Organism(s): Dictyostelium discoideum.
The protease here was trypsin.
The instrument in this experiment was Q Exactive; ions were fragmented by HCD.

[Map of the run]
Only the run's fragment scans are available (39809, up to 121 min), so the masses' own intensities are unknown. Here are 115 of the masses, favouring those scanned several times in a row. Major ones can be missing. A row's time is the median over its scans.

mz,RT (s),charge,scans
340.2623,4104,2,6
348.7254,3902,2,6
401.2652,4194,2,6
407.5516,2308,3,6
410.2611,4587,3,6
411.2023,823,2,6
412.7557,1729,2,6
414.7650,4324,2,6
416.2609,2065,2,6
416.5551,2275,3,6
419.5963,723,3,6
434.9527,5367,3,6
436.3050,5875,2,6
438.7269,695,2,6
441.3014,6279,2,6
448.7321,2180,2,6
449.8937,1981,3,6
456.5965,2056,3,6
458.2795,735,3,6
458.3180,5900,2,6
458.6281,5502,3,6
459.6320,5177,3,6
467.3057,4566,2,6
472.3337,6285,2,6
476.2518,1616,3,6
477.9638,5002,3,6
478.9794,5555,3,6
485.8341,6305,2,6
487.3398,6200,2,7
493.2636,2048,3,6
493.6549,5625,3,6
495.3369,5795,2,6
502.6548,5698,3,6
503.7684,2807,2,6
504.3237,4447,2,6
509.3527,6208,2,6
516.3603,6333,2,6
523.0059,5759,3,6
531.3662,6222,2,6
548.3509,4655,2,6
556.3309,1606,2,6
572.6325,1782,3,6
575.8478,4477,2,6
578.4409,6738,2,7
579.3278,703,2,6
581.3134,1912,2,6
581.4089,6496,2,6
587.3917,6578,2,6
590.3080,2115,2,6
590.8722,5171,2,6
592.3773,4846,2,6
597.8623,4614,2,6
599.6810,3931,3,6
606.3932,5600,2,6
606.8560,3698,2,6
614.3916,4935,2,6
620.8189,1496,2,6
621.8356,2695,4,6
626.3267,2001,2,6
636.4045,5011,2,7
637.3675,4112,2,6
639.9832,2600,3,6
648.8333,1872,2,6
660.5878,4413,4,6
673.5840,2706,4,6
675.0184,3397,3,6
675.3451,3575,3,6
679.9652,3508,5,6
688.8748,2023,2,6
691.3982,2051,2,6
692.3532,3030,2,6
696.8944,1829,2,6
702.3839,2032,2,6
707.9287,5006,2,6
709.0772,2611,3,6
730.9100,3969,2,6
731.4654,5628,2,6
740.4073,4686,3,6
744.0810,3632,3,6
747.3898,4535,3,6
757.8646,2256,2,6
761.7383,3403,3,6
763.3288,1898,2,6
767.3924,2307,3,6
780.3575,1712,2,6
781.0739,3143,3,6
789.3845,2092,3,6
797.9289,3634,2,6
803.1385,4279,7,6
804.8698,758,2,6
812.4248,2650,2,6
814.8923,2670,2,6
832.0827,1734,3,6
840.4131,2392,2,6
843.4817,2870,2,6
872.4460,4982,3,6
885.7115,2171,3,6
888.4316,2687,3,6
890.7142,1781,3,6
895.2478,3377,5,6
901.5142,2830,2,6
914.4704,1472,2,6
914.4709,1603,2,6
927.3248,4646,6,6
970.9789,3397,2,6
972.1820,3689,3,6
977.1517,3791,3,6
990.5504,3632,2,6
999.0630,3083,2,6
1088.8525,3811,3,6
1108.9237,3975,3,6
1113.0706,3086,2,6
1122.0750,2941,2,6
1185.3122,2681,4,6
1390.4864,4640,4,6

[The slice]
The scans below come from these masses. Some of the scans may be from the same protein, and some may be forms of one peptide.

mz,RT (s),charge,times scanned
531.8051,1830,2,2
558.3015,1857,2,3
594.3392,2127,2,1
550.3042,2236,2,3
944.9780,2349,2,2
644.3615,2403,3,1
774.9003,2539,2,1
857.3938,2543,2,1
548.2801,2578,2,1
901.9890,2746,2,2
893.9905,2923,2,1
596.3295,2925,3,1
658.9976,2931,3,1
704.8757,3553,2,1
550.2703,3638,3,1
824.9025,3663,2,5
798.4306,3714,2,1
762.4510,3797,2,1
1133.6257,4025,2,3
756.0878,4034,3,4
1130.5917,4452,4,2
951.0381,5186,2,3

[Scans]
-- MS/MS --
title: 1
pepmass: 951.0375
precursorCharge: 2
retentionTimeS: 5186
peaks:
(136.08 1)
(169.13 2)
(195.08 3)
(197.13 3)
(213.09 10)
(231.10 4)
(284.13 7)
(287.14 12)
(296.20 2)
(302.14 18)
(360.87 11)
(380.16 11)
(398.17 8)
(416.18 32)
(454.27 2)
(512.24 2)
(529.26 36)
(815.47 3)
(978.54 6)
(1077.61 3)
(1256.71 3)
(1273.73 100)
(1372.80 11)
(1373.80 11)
Top candidate: (+42.01)-STANLVPVVYNSLVNLR - firm, 99%
Protein: Galactose-binding domain-containing protein (DD7-1, Q58A40)
Interpreted peaks: 815.47 -> y_7, 978.54 -> y_8, 1077.61 -> y_9, 1273.73 -> y_11, 1372.80 -> y_12, 231.10 -> b_2, 302.14 -> b_3, 416.18 -> b_4, 529.26 -> b_5, 1256.71 -> y_11-NH3, 213.09 -> b_2-H2O, 284.13 -> b_3-H2O, 398.17 -> b_4-H2O, 512.24 -> b_5-NH3, 169.13 -> internal VP-CO, 197.13 -> internal VP, 287.14 -> internal TAN, 296.20 -> internal VPV, 136.08 -> Y immonium, 1373.80 -> y_12 M+1

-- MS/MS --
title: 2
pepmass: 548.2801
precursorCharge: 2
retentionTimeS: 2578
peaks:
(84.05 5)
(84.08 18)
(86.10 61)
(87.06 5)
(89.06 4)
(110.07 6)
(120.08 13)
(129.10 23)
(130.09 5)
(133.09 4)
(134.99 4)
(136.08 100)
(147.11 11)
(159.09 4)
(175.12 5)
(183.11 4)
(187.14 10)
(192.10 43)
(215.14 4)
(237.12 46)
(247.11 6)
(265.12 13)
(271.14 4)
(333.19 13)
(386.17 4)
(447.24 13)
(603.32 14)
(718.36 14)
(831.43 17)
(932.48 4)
Top candidate: YTLDGVNWK - firm, 99%
Protein: Galactose-binding domain-containing protein (DD7-1, Q58A40)
Interpreted peaks: 147.11 -> y_1, 333.19 -> y_2, 447.24 -> y_3, 603.32 -> y_5, 718.36 -> y_6, 831.43 -> y_7, 932.48 -> y_8, 265.12 -> b_2, 129.10 -> y_1-H2O, 130.09 -> y_1-NH3, 247.11 -> b_2-H2O, 237.12 -> a_2, 187.14 -> internal TL-CO, 215.14 -> internal TL, 271.14 -> internal GVN, 386.17 -> internal DGVN, 84.08 -> K-NH3 immonium, 86.10 -> L/I immonium, 87.06 -> N immonium, 136.08 -> Y immonium, 159.09 -> W immonium

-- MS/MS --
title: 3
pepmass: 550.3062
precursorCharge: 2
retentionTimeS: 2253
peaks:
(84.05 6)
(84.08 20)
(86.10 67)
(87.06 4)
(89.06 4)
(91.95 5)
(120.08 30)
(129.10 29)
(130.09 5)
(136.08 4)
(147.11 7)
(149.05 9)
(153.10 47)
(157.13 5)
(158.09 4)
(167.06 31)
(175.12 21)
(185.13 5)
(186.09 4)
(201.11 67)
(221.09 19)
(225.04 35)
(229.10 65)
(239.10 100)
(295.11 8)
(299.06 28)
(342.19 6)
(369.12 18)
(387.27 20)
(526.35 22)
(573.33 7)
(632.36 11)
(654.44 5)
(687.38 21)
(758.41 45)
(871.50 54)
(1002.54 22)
Top candidate: PMIANADIVR - firm, 99%
Protein: Large ribosomal subunit protein uL4 (rpl4, Q54Z69)
Interpreted peaks: 175.12 -> y_1, 387.27 -> y_3, 573.33 -> y_5, 687.38 -> y_6, 758.41 -> y_7, 871.50 -> y_8, 1002.54 -> y_9, 229.10 -> b_2, 342.19 -> b_3, 158.09 -> y_1-NH3, 201.11 -> a_2, 157.13 -> internal IA-CO, 185.13 -> internal IA, 186.09 -> internal AN, 86.10 -> L/I immonium, 87.06 -> N immonium

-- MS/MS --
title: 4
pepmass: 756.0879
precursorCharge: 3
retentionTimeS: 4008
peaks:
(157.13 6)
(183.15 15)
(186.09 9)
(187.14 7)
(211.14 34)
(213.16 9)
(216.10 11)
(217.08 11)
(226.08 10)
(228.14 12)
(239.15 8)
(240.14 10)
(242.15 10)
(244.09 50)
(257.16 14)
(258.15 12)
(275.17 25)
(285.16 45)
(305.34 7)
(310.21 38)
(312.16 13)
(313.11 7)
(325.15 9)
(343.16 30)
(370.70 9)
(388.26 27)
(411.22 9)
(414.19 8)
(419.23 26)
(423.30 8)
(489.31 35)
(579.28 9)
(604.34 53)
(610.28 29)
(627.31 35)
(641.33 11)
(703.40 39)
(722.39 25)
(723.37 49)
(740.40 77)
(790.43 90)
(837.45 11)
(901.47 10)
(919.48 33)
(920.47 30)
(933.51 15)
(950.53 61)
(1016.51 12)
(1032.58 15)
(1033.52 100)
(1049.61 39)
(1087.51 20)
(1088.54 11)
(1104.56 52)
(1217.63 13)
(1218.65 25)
Top candidate: INGINEVPLVIANESVDTLQK - firm, 99%
Protein: Large ribosomal subunit protein uL4 (rpl4, Q54Z69)
Interpreted peaks: 275.17 -> y_2, 388.26 -> y_3, 489.31 -> y_4, 604.34 -> y_5, 703.40 -> y_6, 790.43 -> y_7, 919.48 -> y_8, 1033.52 -> y_9, 1104.56 -> y_10, 1217.63 -> y_11, 228.14 -> b_2, 285.16 -> b_3, 641.33 -> b_6, 740.40 -> b_7, 837.45 -> b_8, 950.53 -> b_9, 1049.61 -> b_10, 258.15 -> y_2-NH3, 901.47 -> y_8-H2O, 1016.51 -> y_9-NH3, 1087.51 -> y_10-NH3, 722.39 -> b_7-H2O, 723.37 -> b_7-NH3, 933.51 -> b_9-NH3, 1032.58 -> b_10-NH3, 257.16 -> a_3, 183.15 -> internal PL-CO, 186.09 -> internal AN, 211.14 -> internal PL, 213.16 -> internal LV, 216.10 -> internal NE-CO, 217.08 -> internal ES, 226.08 -> internal NE-H2O, 242.15 -> internal LQ, 244.09 -> internal NE, 310.21 -> internal VPL, 325.15 -> internal NEV-H2O, 343.16 -> internal NEV, 423.30 -> internal PLVI

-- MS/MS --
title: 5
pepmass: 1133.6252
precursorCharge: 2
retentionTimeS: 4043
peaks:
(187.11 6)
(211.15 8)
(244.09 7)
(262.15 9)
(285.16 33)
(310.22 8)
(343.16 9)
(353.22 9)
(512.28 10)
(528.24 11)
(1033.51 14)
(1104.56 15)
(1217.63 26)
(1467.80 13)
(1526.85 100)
Same neutral mass as scan 4, in a different charge state. Shared peaks include scan 4's b_3, y_9, y_10 and y_11.
Top candidate: INGINEVPLVIANESVDTLQK - good, 90%
Protein: Large ribosomal subunit protein uL4 (rpl4, Q54Z69)
Interpreted peaks: 1033.51 -> y_9, 1104.56 -> y_10, 1217.63 -> y_11, 1526.85 -> y_14, 285.16 -> b_3, 512.28 -> b_5, 187.11 -> internal SV, 211.15 -> internal PL, 244.09 -> internal NE, 343.16 -> internal NEV

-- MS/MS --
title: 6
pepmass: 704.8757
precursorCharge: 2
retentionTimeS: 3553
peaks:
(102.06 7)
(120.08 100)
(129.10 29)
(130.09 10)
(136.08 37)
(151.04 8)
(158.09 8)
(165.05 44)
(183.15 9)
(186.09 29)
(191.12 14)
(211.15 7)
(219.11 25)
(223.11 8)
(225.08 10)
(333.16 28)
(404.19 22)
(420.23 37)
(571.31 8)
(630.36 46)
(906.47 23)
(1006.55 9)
Top candidate: FANAVFEPLWSK - firm, 99%
Protein: Glucose-6-phosphate 1-dehydrogenase (g6pd-1, Q557D2)
Interpreted peaks: 420.23 -> y_3, 630.36 -> y_5, 906.47 -> y_7, 219.11 -> b_2, 333.16 -> b_3, 404.19 -> b_4, 129.10 -> y_1-H2O, 130.09 -> y_1-NH3, 191.12 -> a_2, 158.09 -> internal AN-CO, 183.15 -> internal PL-CO, 186.09 -> internal AN, 211.15 -> internal PL, 102.06 -> E immonium, 120.08 -> F immonium

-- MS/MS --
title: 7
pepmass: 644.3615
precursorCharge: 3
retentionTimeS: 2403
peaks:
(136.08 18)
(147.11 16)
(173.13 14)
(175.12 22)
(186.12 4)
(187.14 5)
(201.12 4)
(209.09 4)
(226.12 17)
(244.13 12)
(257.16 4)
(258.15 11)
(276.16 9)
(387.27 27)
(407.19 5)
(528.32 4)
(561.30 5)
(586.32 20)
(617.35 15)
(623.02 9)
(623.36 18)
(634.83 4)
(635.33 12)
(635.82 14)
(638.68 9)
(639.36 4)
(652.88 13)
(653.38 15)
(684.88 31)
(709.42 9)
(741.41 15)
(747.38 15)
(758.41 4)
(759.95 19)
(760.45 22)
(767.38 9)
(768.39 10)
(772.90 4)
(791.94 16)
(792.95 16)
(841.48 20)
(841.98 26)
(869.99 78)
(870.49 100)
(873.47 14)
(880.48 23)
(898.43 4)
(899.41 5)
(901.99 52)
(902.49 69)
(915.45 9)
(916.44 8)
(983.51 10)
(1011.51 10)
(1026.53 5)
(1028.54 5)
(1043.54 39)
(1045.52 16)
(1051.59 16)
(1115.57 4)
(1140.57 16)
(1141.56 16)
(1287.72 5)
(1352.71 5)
Relative to scan 3, the neutral mass is about 831.46 Da heavier. The peaks in common include that scan's y_1, y_3 and y_7.
Top candidate: KGYTLPRPM(+15.99)IANADIVR - firm, 99%
Protein: Large ribosomal subunit protein uL4 (rpl4, Q54Z69)
Interpreted peaks: 175.12 -> y_1, 387.27 -> y_3, 758.41 -> y_7, 1115.57 -> y_10, 684.88 -> y_12²⁺, 741.41 -> y_13²⁺, 791.94 -> y_14²⁺, 873.47 -> y_15²⁺, 901.99 -> y_16²⁺, 186.12 -> b_2, 772.90 -> b_14²⁺, 257.16 -> y_2-NH3, 1051.59 -> y_10-CH4SO, 652.88 -> y_12-CH4SO²⁺, 709.42 -> y_13-CH4SO²⁺, 759.95 -> y_14-CH4SO²⁺, 1043.54 -> b_9-NH3, 869.99 -> b_16-H2O²⁺, 623.02 -> p-CH4SO³⁺, 638.68 -> p-NH3³⁺, 136.08 -> Y immonium, 623.36 -> p-CH4SO³⁺ M+1, 653.38 -> y_12-CH4SO²⁺ M+1, 760.45 -> y_14-CH4SO²⁺ M+1, 870.49 -> b_16-H2O²⁺ M+1, 902.49 -> y_16²⁺ M+1

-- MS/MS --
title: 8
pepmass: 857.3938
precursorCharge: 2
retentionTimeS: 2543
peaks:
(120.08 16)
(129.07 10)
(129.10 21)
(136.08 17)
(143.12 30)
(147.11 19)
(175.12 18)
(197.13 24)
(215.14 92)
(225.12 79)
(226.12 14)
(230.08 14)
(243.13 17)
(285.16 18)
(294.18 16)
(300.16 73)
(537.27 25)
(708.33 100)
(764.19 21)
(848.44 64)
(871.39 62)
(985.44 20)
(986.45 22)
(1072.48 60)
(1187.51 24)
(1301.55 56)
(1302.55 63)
Top candidate: ELGLNDSNYGNDQFK - firm, 99%
Protein: Uncharacterized protein (DDB_G0284779, Q54P57)
Interpreted peaks: 147.11 -> y_1, 294.18 -> y_2, 537.27 -> y_4, 708.33 -> y_6, 871.39 -> y_7, 985.44 -> y_8, 1072.48 -> y_9, 1187.51 -> y_10, 1301.55 -> y_11, 243.13 -> b_2, 300.16 -> b_3, 129.10 -> y_1-H2O, 225.12 -> b_2-H2O, 215.14 -> a_2, 230.08 -> internal ND, 285.16 -> internal GLN, 120.08 -> F immonium, 136.08 -> Y immonium, 986.45 -> y_8 M+1, 1302.55 -> y_11 M+1

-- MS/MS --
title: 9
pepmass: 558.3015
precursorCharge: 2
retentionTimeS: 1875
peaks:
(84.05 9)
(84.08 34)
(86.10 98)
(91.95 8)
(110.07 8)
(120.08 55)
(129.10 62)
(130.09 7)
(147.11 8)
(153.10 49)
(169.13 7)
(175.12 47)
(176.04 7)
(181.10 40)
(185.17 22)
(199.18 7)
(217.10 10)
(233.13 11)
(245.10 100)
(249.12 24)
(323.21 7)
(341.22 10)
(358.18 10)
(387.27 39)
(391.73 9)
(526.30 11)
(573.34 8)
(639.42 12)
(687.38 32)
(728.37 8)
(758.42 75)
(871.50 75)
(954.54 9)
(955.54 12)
Against scan 3, this peptide measures about 15.99 Da heavier. The peaks in common include scan 3's y_1, y_3, y_5, y_6, y_7 and y_8. Moved by the same mass: scan 3's b_2 to 245.10, b_3 to 358.18.
Top candidate: PM(+15.99)IANADIVR - firm, 99%
Protein: Large ribosomal subunit protein uL4 (rpl4, Q54Z69)
Interpreted peaks: 175.12 -> y_1, 387.27 -> y_3, 573.34 -> y_5, 687.38 -> y_6, 758.42 -> y_7, 871.50 -> y_8, 245.10 -> b_2, 358.18 -> b_3, 954.54 -> y_9-CH4SO, 181.10 -> b_2-CH4SO, 217.10 -> a_2, 526.30 -> p-CH4SO²⁺, 86.10 -> L/I immonium

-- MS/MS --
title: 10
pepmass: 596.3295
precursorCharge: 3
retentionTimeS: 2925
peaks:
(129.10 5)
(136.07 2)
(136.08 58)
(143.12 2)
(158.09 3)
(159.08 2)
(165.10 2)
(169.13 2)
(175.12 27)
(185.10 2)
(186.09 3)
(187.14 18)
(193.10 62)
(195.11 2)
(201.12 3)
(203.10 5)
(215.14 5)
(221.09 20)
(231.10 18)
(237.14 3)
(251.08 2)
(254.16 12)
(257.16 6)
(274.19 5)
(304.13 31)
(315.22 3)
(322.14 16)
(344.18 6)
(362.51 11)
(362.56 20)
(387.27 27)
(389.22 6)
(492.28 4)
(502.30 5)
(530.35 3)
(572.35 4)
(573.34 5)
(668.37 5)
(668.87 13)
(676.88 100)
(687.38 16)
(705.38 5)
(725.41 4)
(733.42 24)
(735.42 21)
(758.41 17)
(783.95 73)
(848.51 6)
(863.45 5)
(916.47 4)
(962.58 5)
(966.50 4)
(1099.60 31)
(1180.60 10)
Relative to scan 3, this peptide measures about 687.37 Da heavier. Recurring here: that scan's y_1, y_3, y_5, y_6 and y_7. Shifted by that mass: that scan's b_2 to 916.47 (b_8 here).
Top candidate: GYTLPRPMIANADIVR - firm, 99%
Protein: Large ribosomal subunit protein uL4 (rpl4, Q54Z69)
Interpreted peaks: 175.12 -> y_1, 274.19 -> y_2, 387.27 -> y_3, 502.30 -> y_4, 573.34 -> y_5, 687.38 -> y_6, 758.41 -> y_7, 1099.60 -> y_10, 676.88 -> y_12²⁺, 733.42 -> y_13²⁺, 783.95 -> y_14²⁺, 221.09 -> b_2, 322.14 -> b_3, 916.47 -> b_8, 158.09 -> y_1-NH3, 257.16 -> y_2-NH3, 668.37 -> y_12-NH3²⁺, 304.13 -> b_3-H2O, 193.10 -> a_2, 186.09 -> internal AN, 187.14 -> internal TL-CO, 215.14 -> internal TL, 254.16 -> internal PR, 136.08 -> Y immonium

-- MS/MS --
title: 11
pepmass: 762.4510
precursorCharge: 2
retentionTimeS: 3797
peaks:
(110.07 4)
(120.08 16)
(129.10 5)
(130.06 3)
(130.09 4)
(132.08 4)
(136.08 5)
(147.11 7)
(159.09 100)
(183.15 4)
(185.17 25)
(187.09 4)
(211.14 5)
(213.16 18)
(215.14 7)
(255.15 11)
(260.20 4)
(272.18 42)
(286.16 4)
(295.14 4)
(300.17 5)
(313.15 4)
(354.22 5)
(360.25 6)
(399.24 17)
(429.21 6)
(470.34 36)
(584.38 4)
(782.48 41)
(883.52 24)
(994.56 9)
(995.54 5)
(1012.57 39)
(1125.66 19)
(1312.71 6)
Top candidate: LVWIETPTNPLLK - firm, 99%
Protein: Cystathionine gamma-lyase (cysA, Q55DV9)
Interpreted peaks: 147.11 -> y_1, 260.20 -> y_2, 470.34 -> y_4, 584.38 -> y_5, 782.48 -> y_7, 883.52 -> y_8, 1012.57 -> y_9, 1125.66 -> y_10, 213.16 -> b_2, 399.24 -> b_3, 129.10 -> y_1-H2O, 130.09 -> y_1-NH3, 994.56 -> y_9-H2O, 995.54 -> y_9-NH3, 185.17 -> a_2, 183.15 -> internal PL-CO, 211.14 -> internal PL, 272.18 -> internal WI-CO, 286.16 -> internal VW, 295.14 -> internal PTN-H2O, 300.17 -> internal WI, 313.15 -> internal PTN, 429.21 -> internal WIE, 159.09 -> W immonium

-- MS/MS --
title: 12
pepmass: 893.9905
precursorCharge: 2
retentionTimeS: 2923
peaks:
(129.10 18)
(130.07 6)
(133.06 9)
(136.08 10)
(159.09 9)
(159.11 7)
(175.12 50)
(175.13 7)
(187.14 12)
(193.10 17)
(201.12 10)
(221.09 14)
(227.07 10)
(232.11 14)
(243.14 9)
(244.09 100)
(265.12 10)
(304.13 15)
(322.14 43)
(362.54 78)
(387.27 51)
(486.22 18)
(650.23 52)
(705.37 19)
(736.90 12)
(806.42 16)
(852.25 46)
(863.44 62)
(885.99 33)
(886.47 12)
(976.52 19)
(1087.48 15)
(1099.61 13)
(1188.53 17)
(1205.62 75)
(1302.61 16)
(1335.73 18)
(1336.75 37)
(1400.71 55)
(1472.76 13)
The same neutral mass as scan 10, at another charge and at about the same time. The peaks in common include that scan's b_2, b_3, y_1 and y_3.
Top candidate: GYTLPRPMIANADIVR - good, 90%
Protein: Large ribosomal subunit protein uL4 (rpl4, Q54Z69)
Interpreted peaks: 175.12 -> y_1, 387.27 -> y_3, 221.09 -> b_2, 322.14 -> b_3, 1400.71 -> b_13, 1335.73 -> y_12-NH3, 304.13 -> b_3-H2O, 193.10 -> a_2, 136.08 -> Y immonium

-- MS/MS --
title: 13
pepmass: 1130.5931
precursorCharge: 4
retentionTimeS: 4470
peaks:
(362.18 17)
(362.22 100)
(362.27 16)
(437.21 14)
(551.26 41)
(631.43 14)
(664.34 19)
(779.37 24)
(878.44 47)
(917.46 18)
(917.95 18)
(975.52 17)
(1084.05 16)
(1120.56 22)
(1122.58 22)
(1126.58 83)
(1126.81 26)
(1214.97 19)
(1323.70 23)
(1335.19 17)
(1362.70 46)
Top candidate: unidentified

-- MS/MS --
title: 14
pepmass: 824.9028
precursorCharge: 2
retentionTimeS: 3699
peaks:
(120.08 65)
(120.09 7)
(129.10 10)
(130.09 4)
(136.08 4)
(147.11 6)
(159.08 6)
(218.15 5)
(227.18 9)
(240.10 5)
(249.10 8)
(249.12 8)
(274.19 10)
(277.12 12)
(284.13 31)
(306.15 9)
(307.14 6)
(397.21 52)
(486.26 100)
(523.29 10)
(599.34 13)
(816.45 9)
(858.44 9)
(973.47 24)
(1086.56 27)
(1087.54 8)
Top candidate: SAFEQLDSTFGTFAK - firm, 99%
Protein: Large ribosomal subunit protein uL4 (rpl4, Q54Z69)
Interpreted peaks: 147.11 -> y_1, 218.15 -> y_2, 523.29 -> y_5, 858.44 -> y_8, 973.47 -> y_9, 1086.56 -> y_10, 159.08 -> b_2, 306.15 -> b_3, 129.10 -> y_1-H2O, 130.09 -> y_1-NH3, 120.08 -> F immonium

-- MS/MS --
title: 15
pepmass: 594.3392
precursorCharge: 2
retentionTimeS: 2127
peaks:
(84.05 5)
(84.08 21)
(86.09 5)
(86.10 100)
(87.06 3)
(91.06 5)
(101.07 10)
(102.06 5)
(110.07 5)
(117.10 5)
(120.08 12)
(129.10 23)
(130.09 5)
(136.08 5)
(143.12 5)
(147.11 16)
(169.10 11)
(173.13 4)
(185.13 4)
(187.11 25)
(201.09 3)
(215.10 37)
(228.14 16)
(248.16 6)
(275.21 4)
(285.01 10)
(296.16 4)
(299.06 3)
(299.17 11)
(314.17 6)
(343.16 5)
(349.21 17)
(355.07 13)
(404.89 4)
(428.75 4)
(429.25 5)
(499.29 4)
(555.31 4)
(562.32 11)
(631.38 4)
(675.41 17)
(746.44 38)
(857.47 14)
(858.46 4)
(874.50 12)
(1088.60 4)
Top candidate: VDVQAINVTTK - firm, 99%
Protein: Galactose-binding domain-containing protein (DD7-1, Q58A40)
Interpreted peaks: 147.11 -> y_1, 248.16 -> y_2, 349.21 -> y_3, 562.32 -> y_5, 675.41 -> y_6, 746.44 -> y_7, 874.50 -> y_8, 1088.60 -> y_10, 215.10 -> b_2, 314.17 -> b_3, 129.10 -> y_1-H2O, 130.09 -> y_1-NH3, 857.47 -> y_8-NH3, 428.75 -> y_8-H2O²⁺, 296.16 -> b_3-H2O, 187.11 -> a_2, 185.13 -> internal AI, 228.14 -> internal VQ, 299.17 -> internal VQA, 343.16 -> internal DVQ, 84.05 -> Q-NH3 immonium, 84.08 -> K-NH3 immonium, 86.10 -> L/I immonium, 87.06 -> N immonium, 101.07 -> Q immonium

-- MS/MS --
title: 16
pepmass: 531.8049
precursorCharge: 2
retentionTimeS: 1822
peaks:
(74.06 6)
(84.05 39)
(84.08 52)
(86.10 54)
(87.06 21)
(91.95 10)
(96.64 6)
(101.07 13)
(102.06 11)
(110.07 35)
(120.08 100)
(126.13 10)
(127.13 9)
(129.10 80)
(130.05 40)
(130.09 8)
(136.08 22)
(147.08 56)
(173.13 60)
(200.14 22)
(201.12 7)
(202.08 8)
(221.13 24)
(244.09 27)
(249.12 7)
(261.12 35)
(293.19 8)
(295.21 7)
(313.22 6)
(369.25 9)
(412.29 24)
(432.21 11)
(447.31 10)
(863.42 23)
Top candidate: AKLVAATFNQ - firm, 99%
Protein: Large ribosomal subunit protein uL4 (rpl4, Q54Z69)
Interpreted peaks: 147.08 -> y_1, 261.12 -> y_2, 200.14 -> b_2, 313.22 -> b_3, 412.29 -> b_4, 130.05 -> y_1-NH3, 244.09 -> y_2-NH3, 295.21 -> b_3-H2O, 221.13 -> internal TF-CO, 249.12 -> internal TF, 74.06 -> T immonium, 84.05 -> Q-NH3 immonium, 84.08 -> K-NH3 immonium, 86.10 -> L/I immonium, 87.06 -> N immonium, 101.07 -> Q immonium, 120.08 -> F immonium

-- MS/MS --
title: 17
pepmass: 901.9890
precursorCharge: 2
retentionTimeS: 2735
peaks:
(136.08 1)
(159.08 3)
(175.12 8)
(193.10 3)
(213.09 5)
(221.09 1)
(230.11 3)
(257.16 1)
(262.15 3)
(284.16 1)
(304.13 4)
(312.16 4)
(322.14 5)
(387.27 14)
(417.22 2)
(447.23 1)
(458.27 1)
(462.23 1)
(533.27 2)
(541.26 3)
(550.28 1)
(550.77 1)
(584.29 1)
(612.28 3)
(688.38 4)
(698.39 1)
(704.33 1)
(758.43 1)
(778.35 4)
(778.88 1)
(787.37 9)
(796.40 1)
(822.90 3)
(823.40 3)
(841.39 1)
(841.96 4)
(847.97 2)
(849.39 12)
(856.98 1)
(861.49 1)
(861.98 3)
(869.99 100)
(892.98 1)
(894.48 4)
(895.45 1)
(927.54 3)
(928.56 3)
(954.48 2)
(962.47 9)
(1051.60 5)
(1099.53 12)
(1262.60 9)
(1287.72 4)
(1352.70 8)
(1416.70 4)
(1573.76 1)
Compared with scan 10, the neutral mass is about 16.00 Da heavier. Recurring here: scan 10's b_2, b_3, y_1, y_3 and y_7.
Top candidate: GYTLPRPM(+15.99)IANADIVR - good, 90%
Protein: Large ribosomal subunit protein uL4 (rpl4, Q54Z69)
Interpreted peaks: 175.12 -> y_1, 387.27 -> y_3, 758.43 -> y_7, 221.09 -> b_2, 322.14 -> b_3, 688.38 -> b_6, 1416.70 -> b_13, 257.16 -> y_2-NH3, 1051.60 -> y_10-CH4SO, 304.13 -> b_3-H2O, 417.22 -> b_4-H2O, 1352.70 -> b_13-CH4SO, 193.10 -> a_2, 869.99 -> p-CH4SO²⁺, 892.98 -> p-H2O²⁺, 136.08 -> Y immonium

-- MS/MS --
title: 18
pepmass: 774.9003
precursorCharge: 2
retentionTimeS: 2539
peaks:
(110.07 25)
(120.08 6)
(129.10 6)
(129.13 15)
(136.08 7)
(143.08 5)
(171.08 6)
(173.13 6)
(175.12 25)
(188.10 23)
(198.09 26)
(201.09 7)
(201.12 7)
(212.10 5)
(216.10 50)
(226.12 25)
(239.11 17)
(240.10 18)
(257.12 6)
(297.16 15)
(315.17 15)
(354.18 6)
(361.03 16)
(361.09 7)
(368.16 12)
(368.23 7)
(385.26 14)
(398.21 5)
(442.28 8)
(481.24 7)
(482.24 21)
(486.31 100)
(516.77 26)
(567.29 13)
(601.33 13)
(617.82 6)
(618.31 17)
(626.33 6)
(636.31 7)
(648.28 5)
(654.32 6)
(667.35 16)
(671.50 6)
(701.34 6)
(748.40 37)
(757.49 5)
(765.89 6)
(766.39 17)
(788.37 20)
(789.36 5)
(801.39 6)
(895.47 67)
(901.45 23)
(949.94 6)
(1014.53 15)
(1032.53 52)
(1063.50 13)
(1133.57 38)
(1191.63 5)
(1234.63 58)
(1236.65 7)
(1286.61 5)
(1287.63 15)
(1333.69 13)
Top candidate: NTVTTHFFDTPIR - firm, 99%
Protein: Galactose-binding domain-containing protein (DD7-1, Q58A40)
Interpreted peaks: 175.12 -> y_1, 385.26 -> y_3, 486.31 -> y_4, 601.33 -> y_5, 748.40 -> y_6, 895.47 -> y_7, 1032.53 -> y_8, 516.77 -> y_8²⁺, 1133.57 -> y_9, 567.29 -> y_9²⁺, 1234.63 -> y_10, 617.82 -> y_10²⁺, 1333.69 -> y_11, 667.35 -> y_11²⁺, 216.10 -> b_2, 315.17 -> b_3, 654.32 -> b_6, 801.39 -> b_7, 1063.50 -> b_9, 368.23 -> y_3-NH3, 1014.53 -> y_8-H2O, 198.09 -> b_2-H2O, 297.16 -> b_3-H2O, 398.21 -> b_4-H2O, 636.31 -> b_6-H2O, 188.10 -> a_2, 626.33 -> a_6, 765.89 -> p-H2O²⁺, 766.39 -> p-NH3²⁺, 173.13 -> internal TV-CO, 201.12 -> internal TV, 239.11 -> internal TH, 110.07 -> H immonium, 120.08 -> F immonium

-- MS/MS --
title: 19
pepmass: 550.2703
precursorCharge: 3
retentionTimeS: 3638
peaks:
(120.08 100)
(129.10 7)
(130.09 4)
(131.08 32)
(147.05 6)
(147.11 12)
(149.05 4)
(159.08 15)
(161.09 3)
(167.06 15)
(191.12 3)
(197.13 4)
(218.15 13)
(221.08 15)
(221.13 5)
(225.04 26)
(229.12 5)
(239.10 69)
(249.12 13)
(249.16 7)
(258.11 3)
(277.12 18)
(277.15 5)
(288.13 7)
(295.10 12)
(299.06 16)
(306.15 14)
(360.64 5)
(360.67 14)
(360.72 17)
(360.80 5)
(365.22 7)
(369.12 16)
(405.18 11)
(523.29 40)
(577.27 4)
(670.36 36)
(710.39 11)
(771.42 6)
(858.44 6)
Same neutral mass as scan 14, in a different charge state. Shared peaks include that scan's b_2, b_3, y_1, y_2, y_5 and y_8.
Top candidate: SAFEQLDSTFGTFAK - firm, 99%
Protein: Large ribosomal subunit protein uL4 (rpl4, Q54Z69)
Interpreted peaks: 147.11 -> y_1, 218.15 -> y_2, 365.22 -> y_3, 523.29 -> y_5, 670.36 -> y_6, 858.44 -> y_8, 159.08 -> b_2, 306.15 -> b_3, 129.10 -> y_1-H2O, 130.09 -> y_1-NH3, 288.13 -> b_3-H2O, 131.08 -> a_2, 221.13 -> internal TF-CO, 229.12 -> internal LD, 249.12 -> internal TF, 258.11 -> internal EQ, 277.12 -> internal FE, 405.18 -> internal FEQ, 120.08 -> F immonium

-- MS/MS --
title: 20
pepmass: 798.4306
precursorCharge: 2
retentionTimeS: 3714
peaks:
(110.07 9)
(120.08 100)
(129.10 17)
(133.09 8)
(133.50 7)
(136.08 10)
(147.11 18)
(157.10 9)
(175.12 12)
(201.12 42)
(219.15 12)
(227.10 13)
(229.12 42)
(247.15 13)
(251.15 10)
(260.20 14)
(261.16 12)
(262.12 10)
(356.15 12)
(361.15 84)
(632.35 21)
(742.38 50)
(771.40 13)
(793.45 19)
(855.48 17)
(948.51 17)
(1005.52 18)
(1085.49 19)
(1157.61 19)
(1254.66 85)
Top candidate: DLLPSNTIIYGYAR - good, 90%
Protein: Glucose-6-phosphate 1-dehydrogenase (g6pd-1, Q557D2)
Interpreted peaks: 175.12 -> y_1, 742.38 -> y_6, 855.48 -> y_7, 1157.61 -> y_10, 1254.66 -> y_11, 229.12 -> b_2, 201.12 -> a_2, 136.08 -> Y immonium

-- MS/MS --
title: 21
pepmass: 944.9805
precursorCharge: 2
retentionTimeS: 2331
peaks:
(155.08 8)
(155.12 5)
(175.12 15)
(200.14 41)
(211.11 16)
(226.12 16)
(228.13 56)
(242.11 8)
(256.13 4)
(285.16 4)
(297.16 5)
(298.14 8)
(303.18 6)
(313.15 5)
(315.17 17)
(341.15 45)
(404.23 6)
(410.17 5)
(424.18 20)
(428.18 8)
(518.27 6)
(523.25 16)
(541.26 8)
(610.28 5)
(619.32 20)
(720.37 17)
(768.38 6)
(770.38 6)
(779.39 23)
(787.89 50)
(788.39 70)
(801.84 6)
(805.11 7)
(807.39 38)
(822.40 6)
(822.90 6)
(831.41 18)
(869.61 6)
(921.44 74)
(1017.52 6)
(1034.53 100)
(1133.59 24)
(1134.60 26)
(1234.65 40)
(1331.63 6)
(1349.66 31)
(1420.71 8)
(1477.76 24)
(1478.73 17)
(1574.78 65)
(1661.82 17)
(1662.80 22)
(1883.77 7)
Top candidate: NISPGADTVLNSTTNTGAR - firm, 99%
Protein: Galactose-binding domain-containing protein (DD7-1, Q58A40)
Interpreted peaks: 175.12 -> y_1, 303.18 -> y_3, 404.23 -> y_4, 518.27 -> y_5, 619.32 -> y_6, 720.37 -> y_7, 807.39 -> y_8, 921.44 -> y_9, 1034.53 -> y_10, 1133.59 -> y_11, 1234.65 -> y_12, 1349.66 -> y_13, 1420.71 -> y_14, 1574.78 -> y_16, 787.89 -> y_16²⁺, 1661.82 -> y_17, 831.41 -> y_17²⁺, 228.13 -> b_2, 315.17 -> b_3, 779.39 -> y_16-NH3²⁺, 822.40 -> y_17-H2O²⁺, 822.90 -> y_17-NH3²⁺, 211.11 -> b_2-NH3, 297.16 -> b_3-H2O, 298.14 -> b_3-NH3, 523.25 -> b_6-NH3, 200.14 -> a_2, 155.08 -> internal PG, 226.12 -> internal PGA, 242.11 -> internal SPG, 341.15 -> internal PGAD, 541.26 -> internal PGADTV, 788.39 -> y_16²⁺ M+1, 1134.60 -> y_11 M+1

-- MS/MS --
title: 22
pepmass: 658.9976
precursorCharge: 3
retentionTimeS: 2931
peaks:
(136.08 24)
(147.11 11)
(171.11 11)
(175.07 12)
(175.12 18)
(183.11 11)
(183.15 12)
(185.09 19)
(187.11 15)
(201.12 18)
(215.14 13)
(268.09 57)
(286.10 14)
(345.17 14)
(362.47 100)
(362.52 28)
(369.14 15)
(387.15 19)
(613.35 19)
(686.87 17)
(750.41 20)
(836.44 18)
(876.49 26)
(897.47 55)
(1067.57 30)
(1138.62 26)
Top candidate: DSTTPTYAAAVFHINNPR - good, 90%
Protein: Glucose-6-phosphate 1-dehydrogenase (g6pd-1, Q557D2)
Interpreted peaks: 175.12 -> y_1, 613.35 -> y_5, 750.41 -> y_6, 897.47 -> y_7, 1067.57 -> y_9, 1138.62 -> y_10, 686.87 -> y_12²⁺, 836.44 -> y_15²⁺, 286.10 -> b_3-H2O, 387.15 -> b_4-H2O, 175.07 -> a_2, 136.08 -> Y immonium

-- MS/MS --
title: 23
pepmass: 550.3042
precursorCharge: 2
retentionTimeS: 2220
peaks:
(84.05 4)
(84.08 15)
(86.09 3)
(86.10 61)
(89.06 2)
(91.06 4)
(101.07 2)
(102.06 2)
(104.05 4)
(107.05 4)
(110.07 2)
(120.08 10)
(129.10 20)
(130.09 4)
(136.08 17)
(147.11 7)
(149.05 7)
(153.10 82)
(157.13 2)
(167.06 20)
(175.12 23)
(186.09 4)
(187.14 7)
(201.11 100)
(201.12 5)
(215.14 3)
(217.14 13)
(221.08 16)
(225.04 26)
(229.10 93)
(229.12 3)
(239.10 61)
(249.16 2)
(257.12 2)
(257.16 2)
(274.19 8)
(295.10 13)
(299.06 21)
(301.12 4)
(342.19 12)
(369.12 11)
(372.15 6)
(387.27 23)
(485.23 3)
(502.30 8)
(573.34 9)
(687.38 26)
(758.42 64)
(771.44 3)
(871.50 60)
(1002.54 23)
Same precursor as scan 3. Shared peaks include scan 3's b_3, y_1, y_3, y_5, y_6, y_7, y_8 and y_9.
Top candidate: PMIANADIVR - firm, 99%
Protein: Large ribosomal subunit protein uL4 (rpl4, Q54Z69)
Interpreted peaks: 175.12 -> y_1, 274.19 -> y_2, 387.27 -> y_3, 502.30 -> y_4, 573.34 -> y_5, 687.38 -> y_6, 758.42 -> y_7, 871.50 -> y_8, 1002.54 -> y_9, 229.10 -> b_2, 342.19 -> b_3, 257.16 -> y_2-NH3, 201.11 -> a_2, 186.09 -> internal AN, 257.12 -> internal ANA, 301.12 -> internal NAD, 86.10 -> L/I immonium, 104.05 -> M immonium

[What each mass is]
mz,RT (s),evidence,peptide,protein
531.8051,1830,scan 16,AKLVAATFNQ,rpl4
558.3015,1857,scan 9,PM(+15.99)IANADIVR,rpl4
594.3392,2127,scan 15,VDVQAINVTTK,DD7-1
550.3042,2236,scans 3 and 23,PMIANADIVR,rpl4
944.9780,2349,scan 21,NISPGADTVLNSTTNTGAR,DD7-1
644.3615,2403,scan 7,KGYTLPRPM(+15.99)IANADIVR,rpl4
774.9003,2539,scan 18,NTVTTHFFDTPIR,DD7-1
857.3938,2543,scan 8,ELGLNDSNYGNDQFK,Uncharacterized protein (Q54P57)
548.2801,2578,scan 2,YTLDGVNWK,DD7-1
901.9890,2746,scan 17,GYTLPRPM(+15.99)IANADIVR,rpl4
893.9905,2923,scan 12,GYTLPRPMIANADIVR,rpl4
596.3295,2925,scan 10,GYTLPRPMIANADIVR,rpl4
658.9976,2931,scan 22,DSTTPTYAAAVFHINNPR,g6pd-1
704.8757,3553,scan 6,FANAVFEPLWSK,g6pd-1
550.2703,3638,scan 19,SAFEQLDSTFGTFAK,rpl4
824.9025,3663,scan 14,SAFEQLDSTFGTFAK,rpl4
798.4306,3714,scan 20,DLLPSNTIIYGYAR,g6pd-1
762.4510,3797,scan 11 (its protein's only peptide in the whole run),LVWIETPTNPLLK,cysA (rests on one peptide)
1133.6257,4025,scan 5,INGINEVPLVIANESVDTLQK,rpl4
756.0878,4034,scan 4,INGINEVPLVIANESVDTLQK,rpl4
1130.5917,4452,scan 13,not assigned,-
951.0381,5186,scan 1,(+42.01)-STANLVPVVYNSLVNLR,DD7-1

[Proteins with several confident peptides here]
- Scans 1, 2, 15, 18 and 21: 5 peptides of Galactose-binding domain-containing protein (DD7-1, Q58A40). These scans cover residues 2-18, 93-101, 116-128, 164-182 and 225-235 of its 262 residues.
- Scans 3, 4, 5, 7, 9, 10, 12, 14, 16, 17, 19 and 23: 6 peptides of Large ribosomal subunit protein uL4 (rpl4, Q54Z69). These scans cover residues 142-162, 254-268, 274-290 and 360-369 of its 369 residues.
- Scans 6, 20 and 22: 3 peptides of Glucose-6-phosphate 1-dehydrogenase (g6pd-1, Q557D2). These scans cover residues 38-51, 196-207 and 308-325 of its 497 residues.